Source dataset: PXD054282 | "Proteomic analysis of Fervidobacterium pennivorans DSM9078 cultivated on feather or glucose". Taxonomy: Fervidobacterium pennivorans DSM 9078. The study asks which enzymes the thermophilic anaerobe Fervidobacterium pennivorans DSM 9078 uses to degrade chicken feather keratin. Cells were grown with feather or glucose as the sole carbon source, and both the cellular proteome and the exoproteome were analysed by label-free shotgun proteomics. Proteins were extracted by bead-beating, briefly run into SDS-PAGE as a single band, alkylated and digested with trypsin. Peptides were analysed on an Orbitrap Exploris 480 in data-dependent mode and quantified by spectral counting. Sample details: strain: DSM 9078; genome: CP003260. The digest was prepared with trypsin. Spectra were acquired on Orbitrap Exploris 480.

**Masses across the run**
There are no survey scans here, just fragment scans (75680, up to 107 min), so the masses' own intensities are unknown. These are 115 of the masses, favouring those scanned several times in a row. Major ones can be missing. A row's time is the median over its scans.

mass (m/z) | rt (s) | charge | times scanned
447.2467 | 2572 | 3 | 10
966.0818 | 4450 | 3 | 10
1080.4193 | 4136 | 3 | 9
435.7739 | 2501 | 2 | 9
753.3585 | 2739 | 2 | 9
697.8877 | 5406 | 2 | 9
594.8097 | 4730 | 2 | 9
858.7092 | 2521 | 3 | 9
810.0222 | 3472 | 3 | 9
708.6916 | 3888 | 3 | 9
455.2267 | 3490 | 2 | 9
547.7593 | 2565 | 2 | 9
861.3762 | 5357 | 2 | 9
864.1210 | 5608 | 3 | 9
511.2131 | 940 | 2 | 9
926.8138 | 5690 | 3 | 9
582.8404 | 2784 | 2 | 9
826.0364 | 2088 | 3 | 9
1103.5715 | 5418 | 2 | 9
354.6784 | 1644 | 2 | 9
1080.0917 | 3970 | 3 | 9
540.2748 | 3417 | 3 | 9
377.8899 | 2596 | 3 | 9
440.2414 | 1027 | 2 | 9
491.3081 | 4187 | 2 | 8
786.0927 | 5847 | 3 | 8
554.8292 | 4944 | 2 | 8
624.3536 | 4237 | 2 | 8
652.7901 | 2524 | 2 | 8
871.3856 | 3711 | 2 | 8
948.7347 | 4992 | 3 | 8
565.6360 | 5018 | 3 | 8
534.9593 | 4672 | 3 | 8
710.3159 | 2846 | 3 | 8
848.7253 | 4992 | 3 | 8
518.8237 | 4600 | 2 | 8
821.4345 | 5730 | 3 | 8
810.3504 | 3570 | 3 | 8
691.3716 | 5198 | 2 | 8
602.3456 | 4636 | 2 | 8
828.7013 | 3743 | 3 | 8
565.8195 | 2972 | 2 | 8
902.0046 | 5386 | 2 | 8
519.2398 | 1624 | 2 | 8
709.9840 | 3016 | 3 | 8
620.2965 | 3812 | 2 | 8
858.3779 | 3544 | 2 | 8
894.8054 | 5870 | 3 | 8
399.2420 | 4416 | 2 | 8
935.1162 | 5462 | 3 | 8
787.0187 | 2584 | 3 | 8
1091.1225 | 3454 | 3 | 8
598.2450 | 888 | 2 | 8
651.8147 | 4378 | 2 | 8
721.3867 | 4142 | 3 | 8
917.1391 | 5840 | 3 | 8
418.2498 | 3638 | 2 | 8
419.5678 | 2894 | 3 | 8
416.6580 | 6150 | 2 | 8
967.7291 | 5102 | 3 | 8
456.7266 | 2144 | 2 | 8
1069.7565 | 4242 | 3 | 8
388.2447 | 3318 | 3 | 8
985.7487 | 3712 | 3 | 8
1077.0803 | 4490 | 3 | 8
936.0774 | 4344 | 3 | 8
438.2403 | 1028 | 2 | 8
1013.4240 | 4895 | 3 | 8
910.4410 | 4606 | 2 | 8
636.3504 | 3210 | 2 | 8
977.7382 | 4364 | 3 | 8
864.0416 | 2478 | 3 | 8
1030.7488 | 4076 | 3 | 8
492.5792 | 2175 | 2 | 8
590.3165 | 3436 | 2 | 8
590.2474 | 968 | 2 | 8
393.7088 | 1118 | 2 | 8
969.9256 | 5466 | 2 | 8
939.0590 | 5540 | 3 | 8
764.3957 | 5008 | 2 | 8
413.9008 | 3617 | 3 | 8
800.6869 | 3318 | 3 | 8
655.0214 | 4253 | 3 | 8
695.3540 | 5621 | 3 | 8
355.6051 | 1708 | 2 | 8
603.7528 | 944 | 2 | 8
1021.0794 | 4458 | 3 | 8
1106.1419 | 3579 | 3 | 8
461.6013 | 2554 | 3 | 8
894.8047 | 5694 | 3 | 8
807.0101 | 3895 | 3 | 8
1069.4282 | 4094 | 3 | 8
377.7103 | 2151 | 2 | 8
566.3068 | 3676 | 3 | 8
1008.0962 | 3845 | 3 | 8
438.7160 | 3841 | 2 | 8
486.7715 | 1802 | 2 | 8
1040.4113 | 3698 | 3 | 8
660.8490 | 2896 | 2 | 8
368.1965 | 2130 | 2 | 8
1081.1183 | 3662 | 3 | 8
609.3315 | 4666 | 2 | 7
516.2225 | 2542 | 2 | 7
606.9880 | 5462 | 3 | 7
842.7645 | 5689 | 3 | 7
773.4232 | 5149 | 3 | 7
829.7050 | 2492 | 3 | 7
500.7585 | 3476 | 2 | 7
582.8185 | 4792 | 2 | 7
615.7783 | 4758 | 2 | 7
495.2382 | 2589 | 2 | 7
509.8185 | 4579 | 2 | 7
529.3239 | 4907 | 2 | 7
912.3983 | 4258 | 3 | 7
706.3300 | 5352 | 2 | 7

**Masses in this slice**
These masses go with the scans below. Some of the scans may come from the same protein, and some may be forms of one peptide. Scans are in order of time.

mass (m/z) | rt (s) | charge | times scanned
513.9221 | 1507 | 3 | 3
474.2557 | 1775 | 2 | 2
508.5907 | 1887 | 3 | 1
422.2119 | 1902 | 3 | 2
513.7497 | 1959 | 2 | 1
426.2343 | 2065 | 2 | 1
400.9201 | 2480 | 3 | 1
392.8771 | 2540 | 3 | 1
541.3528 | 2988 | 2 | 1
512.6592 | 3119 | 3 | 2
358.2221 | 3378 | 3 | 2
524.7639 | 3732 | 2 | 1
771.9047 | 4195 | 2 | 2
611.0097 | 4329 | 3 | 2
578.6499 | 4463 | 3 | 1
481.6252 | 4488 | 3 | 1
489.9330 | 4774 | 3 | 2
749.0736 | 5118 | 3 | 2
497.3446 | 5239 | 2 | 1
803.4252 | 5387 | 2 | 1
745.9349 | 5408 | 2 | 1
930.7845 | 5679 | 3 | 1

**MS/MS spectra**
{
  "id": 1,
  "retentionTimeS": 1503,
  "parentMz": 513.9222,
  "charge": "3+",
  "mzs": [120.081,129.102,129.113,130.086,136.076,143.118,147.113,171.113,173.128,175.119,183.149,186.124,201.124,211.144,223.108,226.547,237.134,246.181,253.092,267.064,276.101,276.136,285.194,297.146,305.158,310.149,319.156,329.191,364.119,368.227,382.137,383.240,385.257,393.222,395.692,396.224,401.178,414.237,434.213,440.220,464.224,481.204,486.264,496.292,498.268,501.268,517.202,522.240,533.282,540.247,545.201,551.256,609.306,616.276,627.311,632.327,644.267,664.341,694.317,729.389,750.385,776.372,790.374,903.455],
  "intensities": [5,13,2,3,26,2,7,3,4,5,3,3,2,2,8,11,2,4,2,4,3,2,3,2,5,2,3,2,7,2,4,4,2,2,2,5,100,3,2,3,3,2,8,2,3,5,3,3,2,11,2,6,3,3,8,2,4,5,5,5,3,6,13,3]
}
First choice: M[+15.9949]KYTPLYEDHVK
Estimated confidence: near certain
Protein: a variant or close relative of Aminomethyltransferase (gcvT, H9UCE8)
What each peak is:
y1-18	129.102
y1-17	130.086
imm(Y)	136.076
y1	147.113
y2	246.181
b2	276.136
y5-18^2+	305.158
b5-18^2+	310.149
b5^2+	319.156
EDH internal	382.137
y3	383.240
y6^2+	395.692
EDHV internal	481.204
y4	498.268
b4-18	522.240
b4	540.247
YEDH internal	545.201
y5-18	609.306
y5	627.311
b6	750.385
y6	790.374
y7	903.455

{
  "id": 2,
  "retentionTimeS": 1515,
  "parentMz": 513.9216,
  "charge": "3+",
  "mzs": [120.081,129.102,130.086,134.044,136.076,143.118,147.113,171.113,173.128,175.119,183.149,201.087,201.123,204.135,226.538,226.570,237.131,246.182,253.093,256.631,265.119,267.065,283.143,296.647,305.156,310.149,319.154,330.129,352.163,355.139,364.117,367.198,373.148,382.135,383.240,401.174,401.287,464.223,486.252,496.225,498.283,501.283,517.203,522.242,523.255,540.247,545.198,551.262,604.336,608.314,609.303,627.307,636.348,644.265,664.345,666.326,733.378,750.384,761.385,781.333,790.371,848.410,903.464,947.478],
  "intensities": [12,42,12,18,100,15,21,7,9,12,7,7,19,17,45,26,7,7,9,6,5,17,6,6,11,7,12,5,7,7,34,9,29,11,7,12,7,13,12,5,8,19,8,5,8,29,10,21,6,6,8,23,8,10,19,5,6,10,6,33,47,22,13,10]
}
The same precursor as scan 1 and at about the same time. Recurring here: that scan's b5^2+, b6, y1, y2, y3, y5, y6 and y7.
First choice: M[+15.9949]KYTPLYEDHVK
Estimated confidence: near certain
Protein: a variant or close relative of Aminomethyltransferase (gcvT, H9UCE8)
What each peak is:
y1-18	129.102
y1-17	130.086
imm(Y)	136.076
y1	147.113
y2	246.182
y5-18^2+	305.156
b5-18^2+	310.149
b5^2+	319.154
DHV internal	352.163
EDH internal	382.135
y3	383.240
b4-18	522.242
b4	540.247
YEDH internal	545.198
y5-18	609.303
y5	627.307
b6	750.384
y6	790.371
y7	903.464

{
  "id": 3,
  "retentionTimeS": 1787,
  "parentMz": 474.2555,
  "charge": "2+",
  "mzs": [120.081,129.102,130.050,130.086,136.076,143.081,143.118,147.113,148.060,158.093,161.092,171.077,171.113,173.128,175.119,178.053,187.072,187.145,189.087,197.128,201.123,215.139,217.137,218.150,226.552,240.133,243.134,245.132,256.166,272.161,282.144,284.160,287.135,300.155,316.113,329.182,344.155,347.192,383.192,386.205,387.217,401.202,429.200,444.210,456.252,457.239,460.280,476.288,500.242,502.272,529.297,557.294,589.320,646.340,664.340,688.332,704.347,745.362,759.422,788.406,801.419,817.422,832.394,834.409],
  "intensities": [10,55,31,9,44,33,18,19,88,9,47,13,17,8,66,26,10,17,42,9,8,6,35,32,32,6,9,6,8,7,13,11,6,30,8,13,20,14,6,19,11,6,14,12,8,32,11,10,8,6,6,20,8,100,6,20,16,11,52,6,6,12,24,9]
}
First choice: STIGEIEAK
Estimated confidence: near certain
Protein: Aminomethyltransferase (gcvT, H9UCE8)
What each peak is:
y1-18	129.102
y1-17	130.086
y1	147.113
a2	161.092
b2-18	171.077
b2	189.087
y2-17	201.123
y2	218.150
TIG internal	272.161
IGE-18 internal	282.144
b3-18	284.160
IGE internal	300.155
y3-18	329.182
y3	347.192
TIGE internal	401.202
GEIE internal	429.200
y4	460.280
y5	589.320
y6	646.340
y7	759.422

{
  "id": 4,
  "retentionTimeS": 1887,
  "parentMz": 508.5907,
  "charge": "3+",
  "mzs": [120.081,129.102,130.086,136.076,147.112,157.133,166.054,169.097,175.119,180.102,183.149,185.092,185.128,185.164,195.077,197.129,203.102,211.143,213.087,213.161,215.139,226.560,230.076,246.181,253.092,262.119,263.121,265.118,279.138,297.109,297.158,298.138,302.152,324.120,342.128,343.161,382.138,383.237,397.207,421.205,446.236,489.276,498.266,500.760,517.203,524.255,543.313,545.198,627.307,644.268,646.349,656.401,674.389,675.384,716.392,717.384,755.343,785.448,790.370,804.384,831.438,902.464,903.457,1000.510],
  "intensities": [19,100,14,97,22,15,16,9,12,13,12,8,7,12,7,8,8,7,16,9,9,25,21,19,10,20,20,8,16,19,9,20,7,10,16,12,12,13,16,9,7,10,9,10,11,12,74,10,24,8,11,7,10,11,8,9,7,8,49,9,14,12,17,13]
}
Compared with scan 2, this peptide measures about 15.99 Da lighter. The peaks in common include scan 2's y1, y2, y3, y5, y6 and y7. Moved by the same mass: scan 2's b4 to 524.255.
First choice: MKYTPLYEDHVK
Estimated confidence: near certain
Protein: a variant or close relative of Aminomethyltransferase (gcvT, H9UCE8)
What each peak is:
y1-18	129.102
y1-17	130.086
imm(Y)	136.076
y1	147.112
b3-18^2+	203.102
y2	246.181
b5-18^2+	302.152
EDH internal	382.138
y3	383.237
y4	498.266
y8^2+	500.760
b4	524.255
YEDH internal	545.198
y5	627.307
y6	790.370
y7	903.457
y8	1000.510

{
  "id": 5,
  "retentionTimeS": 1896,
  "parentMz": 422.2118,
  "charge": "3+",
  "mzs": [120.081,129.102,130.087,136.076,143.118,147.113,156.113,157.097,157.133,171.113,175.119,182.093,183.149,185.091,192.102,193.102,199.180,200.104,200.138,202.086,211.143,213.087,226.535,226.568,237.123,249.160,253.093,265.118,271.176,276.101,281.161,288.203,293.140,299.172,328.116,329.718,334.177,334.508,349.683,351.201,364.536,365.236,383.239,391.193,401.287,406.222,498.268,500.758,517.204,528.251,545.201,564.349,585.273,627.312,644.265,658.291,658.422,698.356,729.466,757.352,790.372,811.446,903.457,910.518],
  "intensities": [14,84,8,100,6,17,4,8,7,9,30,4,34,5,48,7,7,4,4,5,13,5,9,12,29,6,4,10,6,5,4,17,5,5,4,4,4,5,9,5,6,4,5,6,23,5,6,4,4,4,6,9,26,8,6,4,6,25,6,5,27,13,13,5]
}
Relative to scan 4, the neutral mass is about 259.14 Da lighter. Shared peaks include scan 4's y1, y3, y4, y5, y6, y7 and y8^2+. Moved by the same mass: that scan's b4 to 265.118 (b2 here).
First choice: YTPLYEDHVK
Estimated confidence: near certain
Protein: Aminomethyltransferase (gcvT, H9UCE8)
What each peak is:
y1-18	129.102
y1-17	130.087
imm(Y)	136.076
y1	147.113
a2	237.123
b2	265.118
a3	334.177
y3	383.239
y4	498.268
y8^2+	500.758
YEDH internal	545.201
y5	627.312
y6	790.372
y7	903.457

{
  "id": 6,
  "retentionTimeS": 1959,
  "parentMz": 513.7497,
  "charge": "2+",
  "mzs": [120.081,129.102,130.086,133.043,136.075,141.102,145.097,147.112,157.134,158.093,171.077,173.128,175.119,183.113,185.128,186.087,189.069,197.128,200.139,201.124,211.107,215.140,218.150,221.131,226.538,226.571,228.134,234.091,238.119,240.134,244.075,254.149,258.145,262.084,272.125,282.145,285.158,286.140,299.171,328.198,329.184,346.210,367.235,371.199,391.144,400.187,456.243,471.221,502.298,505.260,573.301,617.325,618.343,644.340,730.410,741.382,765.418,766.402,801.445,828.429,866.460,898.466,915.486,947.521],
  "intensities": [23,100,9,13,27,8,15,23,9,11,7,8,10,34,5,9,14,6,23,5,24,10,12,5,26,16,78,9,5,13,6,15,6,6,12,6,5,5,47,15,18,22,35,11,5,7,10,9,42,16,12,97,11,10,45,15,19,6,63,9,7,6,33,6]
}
First choice: C[+57.0215]TFLTQEK
Estimated confidence: very likely
Protein: Type-2 restriction enzyme (Ferpe_1710, H9UE23)
What each peak is:
imm(F)	120.081
y1-18	129.102
y1-17	130.086
a1	133.043
y1	147.112
a2	234.091
b2-18	244.075
y2-18	258.145
b2	262.084
b3-18	391.144
y4	505.260
y5	618.343
y6	765.418
y7	866.460

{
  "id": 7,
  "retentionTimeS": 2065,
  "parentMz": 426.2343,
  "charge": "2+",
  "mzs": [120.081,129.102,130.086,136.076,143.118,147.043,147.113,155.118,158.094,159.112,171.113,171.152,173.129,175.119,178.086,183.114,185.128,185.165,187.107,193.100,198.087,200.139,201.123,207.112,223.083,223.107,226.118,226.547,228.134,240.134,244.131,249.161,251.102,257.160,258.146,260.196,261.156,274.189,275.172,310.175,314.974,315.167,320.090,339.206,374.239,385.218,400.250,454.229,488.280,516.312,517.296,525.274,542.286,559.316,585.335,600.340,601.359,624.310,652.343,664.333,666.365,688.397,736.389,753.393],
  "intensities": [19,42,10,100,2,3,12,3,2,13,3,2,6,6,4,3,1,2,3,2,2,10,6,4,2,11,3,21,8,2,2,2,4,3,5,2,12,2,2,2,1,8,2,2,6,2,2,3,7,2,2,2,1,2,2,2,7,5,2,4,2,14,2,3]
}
First choice: YSININK
Estimated confidence: near certain
Protein: Type-2 restriction enzyme (Ferpe_1710, H9UE23)
What each peak is:
y1-18	129.102
y1-17	130.086
imm(Y)	136.076
y1	147.113
SI-28 internal	173.129
SI-18 internal	183.114
IN-28 internal	200.139
SI internal	201.123
a2	223.107
IN internal	228.134
y2-17	244.131
b2	251.102
y2	261.156
SIN internal	315.167
y3	374.239
y4	488.280
y5	601.359
y6	688.397

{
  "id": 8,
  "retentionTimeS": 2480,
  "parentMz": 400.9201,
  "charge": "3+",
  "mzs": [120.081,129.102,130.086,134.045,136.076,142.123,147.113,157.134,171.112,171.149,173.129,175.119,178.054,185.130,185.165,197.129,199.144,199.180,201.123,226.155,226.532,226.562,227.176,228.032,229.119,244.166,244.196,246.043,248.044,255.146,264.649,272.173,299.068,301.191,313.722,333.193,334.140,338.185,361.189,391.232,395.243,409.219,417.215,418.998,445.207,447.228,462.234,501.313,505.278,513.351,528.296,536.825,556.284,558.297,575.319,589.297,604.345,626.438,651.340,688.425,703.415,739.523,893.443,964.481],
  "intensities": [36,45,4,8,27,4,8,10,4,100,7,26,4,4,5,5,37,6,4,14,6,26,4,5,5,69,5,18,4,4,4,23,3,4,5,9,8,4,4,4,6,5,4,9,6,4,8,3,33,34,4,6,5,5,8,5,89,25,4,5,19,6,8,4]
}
First choice: KADFILLKPR
Estimated confidence: near certain
Protein: Type-2 restriction enzyme (Ferpe_1710, H9UE23)
What each peak is:
imm(F)	120.081
y1	175.119
y2-17	255.146
y2	272.173
y5^2+	313.722
ADF internal	334.140
p-17^3+	395.243
b4-17	445.207
ADFI internal	447.228
b4	462.234
y8^2+	501.313
y4	513.351
y9^2+	536.825
b5-17	558.297
b5	575.319
y5	626.438
y6	739.523

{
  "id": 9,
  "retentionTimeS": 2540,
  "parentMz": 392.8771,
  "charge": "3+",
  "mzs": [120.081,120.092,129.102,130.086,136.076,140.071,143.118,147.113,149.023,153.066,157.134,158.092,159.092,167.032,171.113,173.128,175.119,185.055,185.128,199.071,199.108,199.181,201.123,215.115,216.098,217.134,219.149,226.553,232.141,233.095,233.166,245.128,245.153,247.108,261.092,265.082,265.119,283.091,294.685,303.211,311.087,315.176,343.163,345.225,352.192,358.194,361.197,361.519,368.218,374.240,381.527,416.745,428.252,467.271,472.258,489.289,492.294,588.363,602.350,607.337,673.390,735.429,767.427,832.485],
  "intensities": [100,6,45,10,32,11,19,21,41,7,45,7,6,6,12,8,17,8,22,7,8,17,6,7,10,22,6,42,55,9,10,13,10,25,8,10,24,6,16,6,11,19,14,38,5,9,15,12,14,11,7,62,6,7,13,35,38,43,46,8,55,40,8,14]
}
First choice: NETPFVWRK
Estimated confidence: near certain
Protein: Aminomethyltransferase (gcvT, H9UCE8)
What each peak is:
imm(F)	120.081
y1-18	129.102
y1-17	130.086
y1	147.113
imm(W)	159.092
a2	216.098
y3^2+	245.153
y4^2+	294.685
y2	303.211
y5^2+	368.218
y6^2+	416.745
y7^2+	467.271
y3	489.289
y4	588.363
y5	735.429
y6	832.485

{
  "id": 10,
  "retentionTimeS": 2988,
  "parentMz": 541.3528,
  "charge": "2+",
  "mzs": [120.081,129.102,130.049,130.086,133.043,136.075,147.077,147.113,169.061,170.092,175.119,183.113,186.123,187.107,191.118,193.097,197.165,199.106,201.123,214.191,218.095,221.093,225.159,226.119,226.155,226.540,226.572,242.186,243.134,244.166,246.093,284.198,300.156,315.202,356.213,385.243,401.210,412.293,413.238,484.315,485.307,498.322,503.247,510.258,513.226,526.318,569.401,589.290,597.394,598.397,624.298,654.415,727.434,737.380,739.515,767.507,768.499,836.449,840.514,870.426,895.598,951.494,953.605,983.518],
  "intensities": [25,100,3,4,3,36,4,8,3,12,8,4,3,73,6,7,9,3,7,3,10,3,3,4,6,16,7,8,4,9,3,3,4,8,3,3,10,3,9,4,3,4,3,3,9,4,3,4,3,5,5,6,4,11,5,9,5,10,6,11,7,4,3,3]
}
First choice: KLLEIGIKPA
Estimated confidence: near certain
Protein: Aminomethyltransferase (gcvT, H9UCE8)
What each peak is:
y2	187.107
a2	214.191
b2-17	225.159
b2	242.186
IGI internal	284.198
EIG internal	300.156
y3	315.202
IGIK internal	412.293
LEIG internal	413.238
b4	484.315
y5	485.307
a5	569.401
b5	597.394
y6	598.397
b6	654.415
y7	727.434
b7	767.507
y8	840.514
b8	895.598
y9	953.605

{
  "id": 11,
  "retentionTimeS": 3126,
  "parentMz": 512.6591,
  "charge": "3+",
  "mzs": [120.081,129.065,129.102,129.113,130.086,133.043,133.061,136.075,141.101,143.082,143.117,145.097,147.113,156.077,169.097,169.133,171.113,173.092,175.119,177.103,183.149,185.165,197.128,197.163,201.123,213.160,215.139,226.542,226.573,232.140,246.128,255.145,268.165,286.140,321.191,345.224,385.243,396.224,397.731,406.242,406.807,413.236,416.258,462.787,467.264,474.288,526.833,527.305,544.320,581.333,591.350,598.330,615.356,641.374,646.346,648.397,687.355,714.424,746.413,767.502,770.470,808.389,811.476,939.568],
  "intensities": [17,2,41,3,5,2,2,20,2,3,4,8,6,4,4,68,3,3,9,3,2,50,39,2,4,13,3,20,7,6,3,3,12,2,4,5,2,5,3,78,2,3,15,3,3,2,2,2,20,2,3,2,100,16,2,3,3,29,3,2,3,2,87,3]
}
Compared with scan 10, this peptide measures about 454.26 Da heavier. Shared peaks include scan 10's b7. Moved by the same mass: scan 10's y2 to 641.374 (y7 here), y5 to 939.568 (y10 here).
First choice: KLLEIGIKPAGLGAR
Estimated confidence: near certain
Protein: Aminomethyltransferase (gcvT, H9UCE8)
What each peak is:
imm(R)	129.113
b3-18^2+	169.133
y1	175.119
y7^2+	321.191
y8^2+	385.243
y4	416.258
y11^2+	526.833
y6	544.320
y12^2+	591.350
y7	641.374
b7	767.502
y10	939.568

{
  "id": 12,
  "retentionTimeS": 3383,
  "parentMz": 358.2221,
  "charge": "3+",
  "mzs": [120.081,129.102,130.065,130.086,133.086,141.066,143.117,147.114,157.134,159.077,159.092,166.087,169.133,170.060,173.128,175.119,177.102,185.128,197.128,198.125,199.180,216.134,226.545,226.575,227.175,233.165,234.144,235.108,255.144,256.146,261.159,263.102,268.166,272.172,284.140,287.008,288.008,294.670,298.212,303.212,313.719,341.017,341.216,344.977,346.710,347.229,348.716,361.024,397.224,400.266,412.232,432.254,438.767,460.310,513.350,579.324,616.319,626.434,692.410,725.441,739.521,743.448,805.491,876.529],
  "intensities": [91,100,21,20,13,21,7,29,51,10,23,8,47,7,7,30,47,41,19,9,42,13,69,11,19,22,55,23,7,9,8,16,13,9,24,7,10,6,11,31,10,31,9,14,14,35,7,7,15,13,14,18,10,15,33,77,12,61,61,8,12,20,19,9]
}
Against scan 8, this peptide measures about 128.09 Da lighter. Recurring here: that scan's y1, y2, y4, y5, y5^2+ and y6.
First choice: ADFILLKPR
Estimated confidence: near certain
Protein: Type-2 restriction enzyme (Ferpe_1710, H9UE23)
What each peak is:
imm(F)	120.081
a2	159.077
y1	175.119
y2-17	255.144
y2	272.172
y5^2+	313.719
y3	400.266
y4	513.350
y5	626.434
y6	739.521

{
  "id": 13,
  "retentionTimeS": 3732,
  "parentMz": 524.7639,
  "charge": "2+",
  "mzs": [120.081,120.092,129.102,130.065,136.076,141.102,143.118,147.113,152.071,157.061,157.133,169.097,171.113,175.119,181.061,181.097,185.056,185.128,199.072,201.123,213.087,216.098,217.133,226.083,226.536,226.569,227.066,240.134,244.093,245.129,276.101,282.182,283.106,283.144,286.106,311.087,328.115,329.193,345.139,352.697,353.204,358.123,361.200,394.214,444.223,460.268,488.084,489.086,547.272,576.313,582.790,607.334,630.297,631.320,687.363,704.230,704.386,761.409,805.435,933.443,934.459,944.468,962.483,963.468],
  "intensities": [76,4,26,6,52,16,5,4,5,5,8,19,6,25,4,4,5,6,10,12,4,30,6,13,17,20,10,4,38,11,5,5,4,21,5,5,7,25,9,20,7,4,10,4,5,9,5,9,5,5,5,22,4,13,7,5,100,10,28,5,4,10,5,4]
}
Against scan 9, this peptide measures about 128.10 Da lighter. Moved by the same mass: scan 9's y2 to 175.119 (y1 here), y3 to 361.200 (y2 here), y4 to 460.268 (y3 here), y5 to 607.334 (y4 here), y6 to 704.386 (y5 here).
First choice: NETPFVWR
Estimated confidence: near certain
Protein: Aminomethyltransferase (gcvT, H9UCE8)
What each peak is:
imm(F)	120.081
y1	175.119
a2	216.098
PF-28 internal	217.133
b2-18	226.083
b2-17	227.066
b2	244.093
PF internal	245.129
b3-17	328.115
b3	345.139
y5^2+	352.697
y2	361.200
y6-18^2+	394.214
y3	460.268
y4	607.334
y5-17	687.363
y5	704.386
y6	805.435

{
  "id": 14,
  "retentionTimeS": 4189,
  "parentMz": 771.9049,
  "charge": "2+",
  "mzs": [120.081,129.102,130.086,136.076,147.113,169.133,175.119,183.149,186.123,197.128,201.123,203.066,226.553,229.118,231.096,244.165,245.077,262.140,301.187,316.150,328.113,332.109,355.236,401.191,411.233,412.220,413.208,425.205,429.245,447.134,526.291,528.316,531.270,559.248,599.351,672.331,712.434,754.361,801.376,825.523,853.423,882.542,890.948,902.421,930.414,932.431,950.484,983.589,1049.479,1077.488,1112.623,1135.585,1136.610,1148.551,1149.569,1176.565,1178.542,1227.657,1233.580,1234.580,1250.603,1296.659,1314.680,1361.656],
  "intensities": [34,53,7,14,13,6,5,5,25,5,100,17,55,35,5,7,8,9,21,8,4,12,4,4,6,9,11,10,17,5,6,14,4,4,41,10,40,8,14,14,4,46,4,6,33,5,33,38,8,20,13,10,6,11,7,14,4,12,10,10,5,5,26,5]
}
First choice: DISDETGLIAVQGPK
Estimated confidence: near certain
Protein: Aminomethyltransferase (gcvT, H9UCE8)
What each peak is:
y1-18	129.102
y1-17	130.086
y1	147.113
a2	201.123
SD internal	203.066
b2	229.118
ET internal	231.096
y2	244.165
DE internal	245.077
y3	301.187
b3	316.150
SDE internal	332.109
GLIA internal	355.236
y4-18	411.233
y4-17	412.220
y4	429.245
y5	528.316
y6	599.351
y7	712.434
y8	825.523
y9	882.542
y10	983.589
y11	1112.623
y12	1227.657
y13	1314.680

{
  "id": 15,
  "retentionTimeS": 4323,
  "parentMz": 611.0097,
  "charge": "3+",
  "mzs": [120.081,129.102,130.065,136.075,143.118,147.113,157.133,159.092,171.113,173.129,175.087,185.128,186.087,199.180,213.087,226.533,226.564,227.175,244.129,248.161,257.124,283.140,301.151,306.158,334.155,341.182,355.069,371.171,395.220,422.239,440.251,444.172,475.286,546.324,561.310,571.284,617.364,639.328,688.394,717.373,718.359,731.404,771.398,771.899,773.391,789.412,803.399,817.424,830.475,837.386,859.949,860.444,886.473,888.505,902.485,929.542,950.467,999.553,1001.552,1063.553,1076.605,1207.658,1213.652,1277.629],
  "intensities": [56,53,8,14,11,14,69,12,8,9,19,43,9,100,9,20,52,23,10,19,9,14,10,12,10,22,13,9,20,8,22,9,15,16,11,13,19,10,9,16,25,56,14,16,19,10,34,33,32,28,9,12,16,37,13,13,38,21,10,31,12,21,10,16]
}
First choice: IAPDKVMFVVNAANITK
Estimated confidence: near certain
Protein: Aminomethyltransferase (gcvT, H9UCE8)
What each peak is:
imm(F)	120.081
y1-18	129.102
y1	147.113
a2	157.133
b2	185.128
y2	248.161
NAA internal	257.124
PDK internal	341.182
PDKV internal	440.251
y4	475.286
y5	546.324
y6	617.364
PDKVMF internal	718.359
y7	731.404
y8	830.475
b8	902.485
y9	929.542
b9	1001.552
y10	1076.605
y11	1207.658
Probable co-eluting peptide: LLGDGVDVLLEM[+15.9949]SGNRK (3+), giving b2 227.175, y5 561.310, y7 837.386, y8 950.467, y9 1063.553

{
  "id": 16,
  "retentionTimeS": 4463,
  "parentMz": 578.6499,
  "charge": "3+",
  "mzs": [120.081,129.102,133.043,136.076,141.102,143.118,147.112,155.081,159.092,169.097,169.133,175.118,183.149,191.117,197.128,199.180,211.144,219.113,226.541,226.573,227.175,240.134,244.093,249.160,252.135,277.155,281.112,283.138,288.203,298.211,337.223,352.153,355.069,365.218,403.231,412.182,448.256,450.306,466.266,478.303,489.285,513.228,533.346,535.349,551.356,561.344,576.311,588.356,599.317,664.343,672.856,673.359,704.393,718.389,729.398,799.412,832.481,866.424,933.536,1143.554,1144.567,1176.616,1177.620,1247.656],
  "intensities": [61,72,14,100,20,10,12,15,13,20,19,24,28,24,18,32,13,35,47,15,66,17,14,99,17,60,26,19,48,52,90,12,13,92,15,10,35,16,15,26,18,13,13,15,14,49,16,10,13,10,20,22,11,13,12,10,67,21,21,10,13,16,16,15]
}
Against scan 9, this peptide measures about 557.32 Da heavier. Recurring here: scan 9's y1, y4 and y6.
First choice: LYLPANETPFVWRK
Estimated confidence: near certain
Protein: Aminomethyltransferase (gcvT, H9UCE8)
What each peak is:
imm(F)	120.081
y1-18	129.102
imm(Y)	136.076
y1	147.112
imm(W)	159.092
a2	249.160
b2	277.155
PAN internal	283.138
PANE internal	412.182
PANET internal	513.228
y4	588.356
y11-17^2+	664.343
y11^2+	672.856
y11^2+ isotope	673.359
y12^2+	729.398
y6	832.481
y7	933.536
y9	1176.616
y9 isotope	1177.620
y10	1247.656

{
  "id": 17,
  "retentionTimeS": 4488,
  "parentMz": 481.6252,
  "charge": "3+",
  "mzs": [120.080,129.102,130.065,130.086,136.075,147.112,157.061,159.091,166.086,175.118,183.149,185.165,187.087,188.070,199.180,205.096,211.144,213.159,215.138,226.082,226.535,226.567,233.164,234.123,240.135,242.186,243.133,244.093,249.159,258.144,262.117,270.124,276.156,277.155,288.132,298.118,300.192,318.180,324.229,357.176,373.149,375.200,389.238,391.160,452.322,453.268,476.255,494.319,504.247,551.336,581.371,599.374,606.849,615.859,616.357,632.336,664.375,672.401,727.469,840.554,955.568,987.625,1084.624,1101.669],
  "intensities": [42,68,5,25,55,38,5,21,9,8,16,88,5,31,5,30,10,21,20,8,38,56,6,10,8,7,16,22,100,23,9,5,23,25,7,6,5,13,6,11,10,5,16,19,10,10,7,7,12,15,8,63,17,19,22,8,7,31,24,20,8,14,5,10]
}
First choice: VLENFLKPIIEK
Estimated confidence: near certain
Protein: Type-2 restriction enzyme (Ferpe_1710, H9UE23)
What each peak is:
imm(F)	120.080
y1-18	129.102
y1-17	130.086
y1	147.112
PI-28 internal	183.149
a2	185.165
PI internal	211.144
b2	213.159
LE-28 internal	215.138
EN-18 internal	226.082
NF-28 internal	234.123
LK internal	242.186
LE internal	243.133
EN internal	244.093
y2-18	258.144
NF internal	262.117
y2	276.156
y5^2+	300.192
PII internal	324.229
LEN internal	357.176
ENF-18 internal	373.149
NFL internal	375.200
y3	389.238
ENF internal	391.160
LKPI internal	452.322
PIIE internal	453.268
y8^2+	494.319
LENF internal	504.247
y9^2+	551.336
y5-18	581.371
y5	599.374
y10-18^2+	606.849
y10^2+	615.859
y10^2+ isotope	616.357
y11^2+	672.401
y6	727.469
y7	840.554
y8	987.625
y9	1101.669

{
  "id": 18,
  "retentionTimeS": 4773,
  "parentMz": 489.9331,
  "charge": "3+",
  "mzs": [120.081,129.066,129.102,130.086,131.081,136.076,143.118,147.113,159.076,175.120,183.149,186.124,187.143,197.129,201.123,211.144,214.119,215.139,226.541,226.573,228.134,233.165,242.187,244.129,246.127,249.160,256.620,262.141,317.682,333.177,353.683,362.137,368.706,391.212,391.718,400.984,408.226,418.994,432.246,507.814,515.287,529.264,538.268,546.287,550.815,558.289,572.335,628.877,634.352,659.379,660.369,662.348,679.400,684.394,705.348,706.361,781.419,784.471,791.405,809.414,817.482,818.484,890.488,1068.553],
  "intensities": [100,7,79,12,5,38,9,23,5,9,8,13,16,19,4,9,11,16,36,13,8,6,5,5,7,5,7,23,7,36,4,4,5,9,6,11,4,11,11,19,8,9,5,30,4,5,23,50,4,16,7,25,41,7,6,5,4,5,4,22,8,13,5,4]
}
First choice: TGLKDFFLNVADK
Estimated confidence: near certain
Protein: Type-2 restriction enzyme (Ferpe_1710, H9UE23)
What each peak is:
imm(F)	120.081
y1-18	129.102
y1-17	130.086
a2	131.081
y1	147.113
b2	159.076
y2-18	244.129
y2	262.141
y3	333.177
FFL internal	408.226
y4	432.246
b5	515.287
y5-17	529.264
KDFF internal	538.268
y5	546.287
a6	634.352
y6	659.379
b6	662.348
a7	781.419
b7-18	791.405
b7	809.414
y9	1068.553

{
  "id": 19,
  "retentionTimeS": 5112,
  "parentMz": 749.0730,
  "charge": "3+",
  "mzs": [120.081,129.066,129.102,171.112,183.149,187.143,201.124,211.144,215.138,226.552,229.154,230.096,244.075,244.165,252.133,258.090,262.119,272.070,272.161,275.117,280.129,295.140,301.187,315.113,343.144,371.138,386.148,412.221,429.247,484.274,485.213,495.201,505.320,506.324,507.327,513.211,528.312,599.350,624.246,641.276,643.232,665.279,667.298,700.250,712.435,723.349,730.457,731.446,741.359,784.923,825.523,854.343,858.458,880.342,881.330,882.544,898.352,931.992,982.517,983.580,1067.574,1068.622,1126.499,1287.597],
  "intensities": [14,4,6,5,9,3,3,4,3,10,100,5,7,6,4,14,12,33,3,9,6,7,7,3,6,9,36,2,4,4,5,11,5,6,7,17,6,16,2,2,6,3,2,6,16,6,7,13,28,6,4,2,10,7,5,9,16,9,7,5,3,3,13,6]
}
Compared with scan 14, the neutral mass is about 702.40 Da heavier. Shared peaks include scan 14's y3, y4, y5, y6, y7, y8, y9 and y10.
First choice: FNVTLKDISDETGLIAVQGPK
Estimated confidence: near certain
Protein: Aminomethyltransferase (gcvT, H9UCE8)
What each peak is:
imm(F)	120.081
y1-18	129.102
y2	244.165
b2	262.119
y3	301.187
y4-17	412.221
y4	429.247
y5	528.312
y6	599.350
y7	712.435
y8	825.523
y9	882.544
y10	983.580

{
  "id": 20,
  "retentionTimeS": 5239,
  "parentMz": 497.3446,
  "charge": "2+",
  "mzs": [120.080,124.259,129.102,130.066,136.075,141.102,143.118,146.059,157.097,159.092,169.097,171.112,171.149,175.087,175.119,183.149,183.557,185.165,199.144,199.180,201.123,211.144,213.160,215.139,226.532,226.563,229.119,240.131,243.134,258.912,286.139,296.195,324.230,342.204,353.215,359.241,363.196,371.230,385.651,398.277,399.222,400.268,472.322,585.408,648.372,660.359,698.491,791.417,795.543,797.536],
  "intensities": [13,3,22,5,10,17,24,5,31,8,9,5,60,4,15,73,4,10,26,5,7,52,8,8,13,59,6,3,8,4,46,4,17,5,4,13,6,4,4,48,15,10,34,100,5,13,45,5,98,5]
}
First choice: VVPLLLAIR
Estimated confidence: near certain
Protein: Type-2 restriction enzyme (Ferpe_1710, H9UE23)
What each peak is:
a2	171.149
y1	175.119
PL-28 internal	183.149
b2	199.144
PL internal	211.144
b3	296.195
PLL internal	324.230
y3	359.241
y7^2+	398.277
y4	472.322
y5	585.408
y6	698.491
y7	795.543

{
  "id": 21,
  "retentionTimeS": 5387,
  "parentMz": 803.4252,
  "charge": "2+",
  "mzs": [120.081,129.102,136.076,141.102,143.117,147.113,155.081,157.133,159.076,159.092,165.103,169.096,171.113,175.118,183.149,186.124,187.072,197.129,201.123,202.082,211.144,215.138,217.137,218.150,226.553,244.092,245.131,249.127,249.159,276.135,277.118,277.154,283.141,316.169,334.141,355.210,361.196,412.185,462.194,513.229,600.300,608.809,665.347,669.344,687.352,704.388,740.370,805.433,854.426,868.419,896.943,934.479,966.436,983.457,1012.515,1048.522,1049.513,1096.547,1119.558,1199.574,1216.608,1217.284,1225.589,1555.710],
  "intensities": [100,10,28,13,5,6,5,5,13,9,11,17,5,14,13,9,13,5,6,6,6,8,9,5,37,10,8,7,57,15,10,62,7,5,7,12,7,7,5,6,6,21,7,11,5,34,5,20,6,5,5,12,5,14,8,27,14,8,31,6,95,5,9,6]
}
Compared with scan 16, the neutral mass is about 128.09 Da lighter. Shared peaks include that scan's b2. Moved by the same mass, divided by the ion's charge: that scan's y6 to 704.388 (y5 here), y7 to 805.433 (y6 here), y9 to 1048.522 (y8 here), y10 to 1119.558 (y9 here), y11^2+ to 608.809 (y10^2+ here).
First choice: LYLPANETPFVWR
Estimated confidence: near certain
Protein: Aminomethyltransferase (gcvT, H9UCE8)
What each peak is:
imm(F)	120.081
imm(Y)	136.076
PA-28 internal	141.102
imm(W)	159.092
PA internal	169.096
y1	175.118
LP-28 internal	183.149
LP internal	211.144
NE internal	244.092
a2	249.159
b2	277.154
PAN internal	283.141
y2	361.196
PANE internal	412.185
PANET internal	513.229
y10-17^2+	600.300
y10^2+	608.809
y11^2+	665.347
y5-17	687.352
y5	704.388
y6	805.433
y7	934.479
y8	1048.522
y9	1119.558
y10-17	1199.574
y10	1216.608

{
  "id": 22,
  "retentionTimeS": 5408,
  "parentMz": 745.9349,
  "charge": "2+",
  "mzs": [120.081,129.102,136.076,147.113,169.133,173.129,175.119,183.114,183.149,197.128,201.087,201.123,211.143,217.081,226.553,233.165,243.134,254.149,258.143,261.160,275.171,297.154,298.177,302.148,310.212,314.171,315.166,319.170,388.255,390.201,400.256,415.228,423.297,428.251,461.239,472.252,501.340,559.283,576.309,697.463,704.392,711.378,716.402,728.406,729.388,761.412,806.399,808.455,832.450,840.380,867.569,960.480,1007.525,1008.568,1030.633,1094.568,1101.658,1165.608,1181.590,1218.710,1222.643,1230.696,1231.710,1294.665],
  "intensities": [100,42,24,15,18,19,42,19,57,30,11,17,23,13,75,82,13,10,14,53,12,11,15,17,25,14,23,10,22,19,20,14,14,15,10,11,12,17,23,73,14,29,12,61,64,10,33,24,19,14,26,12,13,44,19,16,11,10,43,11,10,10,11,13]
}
First choice: FLEAYGIPVIIQK
Estimated confidence: near certain
Protein: Aminomethyltransferase (gcvT, H9UCE8)
What each peak is:
imm(F)	120.081
y1-18	129.102
imm(Y)	136.076
y1	147.113
a2	233.165
y2-17	258.143
b2	261.160
y2	275.171
IPV internal	310.212
LEA internal	314.171
y3	388.255
b3	390.201
IPVI internal	423.297
b4	461.239
y4	501.340
y6	697.463
y8	867.569
y9	1030.633
y10	1101.658
y11	1230.696
y11 isotope	1231.710

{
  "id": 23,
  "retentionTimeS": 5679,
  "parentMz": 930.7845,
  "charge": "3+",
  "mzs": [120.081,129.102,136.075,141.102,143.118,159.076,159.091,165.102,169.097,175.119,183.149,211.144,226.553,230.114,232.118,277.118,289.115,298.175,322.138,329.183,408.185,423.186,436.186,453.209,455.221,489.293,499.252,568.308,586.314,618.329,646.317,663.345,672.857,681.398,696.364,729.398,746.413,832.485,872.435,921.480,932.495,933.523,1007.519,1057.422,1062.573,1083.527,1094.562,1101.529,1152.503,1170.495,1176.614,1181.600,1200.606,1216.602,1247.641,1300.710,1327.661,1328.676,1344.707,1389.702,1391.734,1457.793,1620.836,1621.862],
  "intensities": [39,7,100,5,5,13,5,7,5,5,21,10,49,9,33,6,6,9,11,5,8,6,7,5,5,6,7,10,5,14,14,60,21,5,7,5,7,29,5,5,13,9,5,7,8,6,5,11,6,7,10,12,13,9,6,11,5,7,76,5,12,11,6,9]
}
Compared with scan 16, the neutral mass is about 1056.40 Da heavier. Shared peaks include that scan's y6, y7, y9, y10, y11^2+ and y12^2+.
First choice: TGYTGEDGFELYLPANETPFVWRK
Estimated confidence: near certain
Protein: Aminomethyltransferase (gcvT, H9UCE8)
What each peak is:
imm(F)	120.081
y1-18	129.102
imm(Y)	136.075
PA-28 internal	141.102
b2	159.076
imm(W)	159.091
PA internal	169.097
LP-28 internal	183.149
LP internal	211.144
FE internal	277.118
b3	322.138
b4	423.186
y3	489.293
y11^2+	672.857
y12^2+	729.398
y6	832.485
y7	933.523
b10	1057.422
y8	1062.573
b11	1170.495
y9	1176.614
y10	1247.641
y11-17	1327.661
y11-17 isotope	1328.676
y11	1344.707
y12	1457.793
y13	1620.836

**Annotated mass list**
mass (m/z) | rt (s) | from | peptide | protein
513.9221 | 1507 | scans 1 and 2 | M[+15.9949]KYTPLYEDHVK | a variant or close relative of gcvT
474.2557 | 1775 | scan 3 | STIGEIEAK | gcvT
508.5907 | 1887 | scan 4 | MKYTPLYEDHVK | a variant or close relative of gcvT
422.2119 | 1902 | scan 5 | YTPLYEDHVK | gcvT
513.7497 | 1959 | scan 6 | C[+57.0215]TFLTQEK | Type-2 restriction enzyme (H9UE23)
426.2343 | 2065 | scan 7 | YSININK | Type-2 restriction enzyme (H9UE23)
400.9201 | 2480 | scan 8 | KADFILLKPR | Type-2 restriction enzyme (H9UE23)
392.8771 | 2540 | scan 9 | NETPFVWRK | gcvT
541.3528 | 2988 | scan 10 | KLLEIGIKPA | gcvT
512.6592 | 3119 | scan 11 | KLLEIGIKPAGLGAR | gcvT
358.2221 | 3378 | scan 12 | ADFILLKPR | Type-2 restriction enzyme (H9UE23)
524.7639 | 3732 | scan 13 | NETPFVWR | gcvT
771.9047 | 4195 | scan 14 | DISDETGLIAVQGPK | gcvT
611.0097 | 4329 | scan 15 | IAPDKVMFVVNAANITK | gcvT
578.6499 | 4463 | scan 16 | LYLPANETPFVWRK | gcvT
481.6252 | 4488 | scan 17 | VLENFLKPIIEK | Type-2 restriction enzyme (H9UE23)
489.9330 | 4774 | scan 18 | TGLKDFFLNVADK | Type-2 restriction enzyme (H9UE23)
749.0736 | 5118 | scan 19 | FNVTLKDISDETGLIAVQGPK | gcvT
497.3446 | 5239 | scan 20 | VVPLLLAIR | Type-2 restriction enzyme (H9UE23)
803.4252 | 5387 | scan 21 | LYLPANETPFVWR | gcvT
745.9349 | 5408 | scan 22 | FLEAYGIPVIIQK | gcvT
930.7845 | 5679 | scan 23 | TGYTGEDGFELYLPANETPFVWRK | gcvT

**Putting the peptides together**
- Scans 1, 2, 3, 4, 5, 9, 10, 11, 13, 14, 15, 16, 19, 21, 22 and 23: 14 peptides of Aminomethyltransferase (gcvT, H9UCE8) or of its close relatives.
- Scans 6, 7, 8, 12, 17, 18 and 20: 7 peptides of Type-2 restriction enzyme (Ferpe_1710, H9UE23). These scans cover residues 86-94, 136-148, 173-184, 191-198, 205-211 and 216-225 of its 312 residues.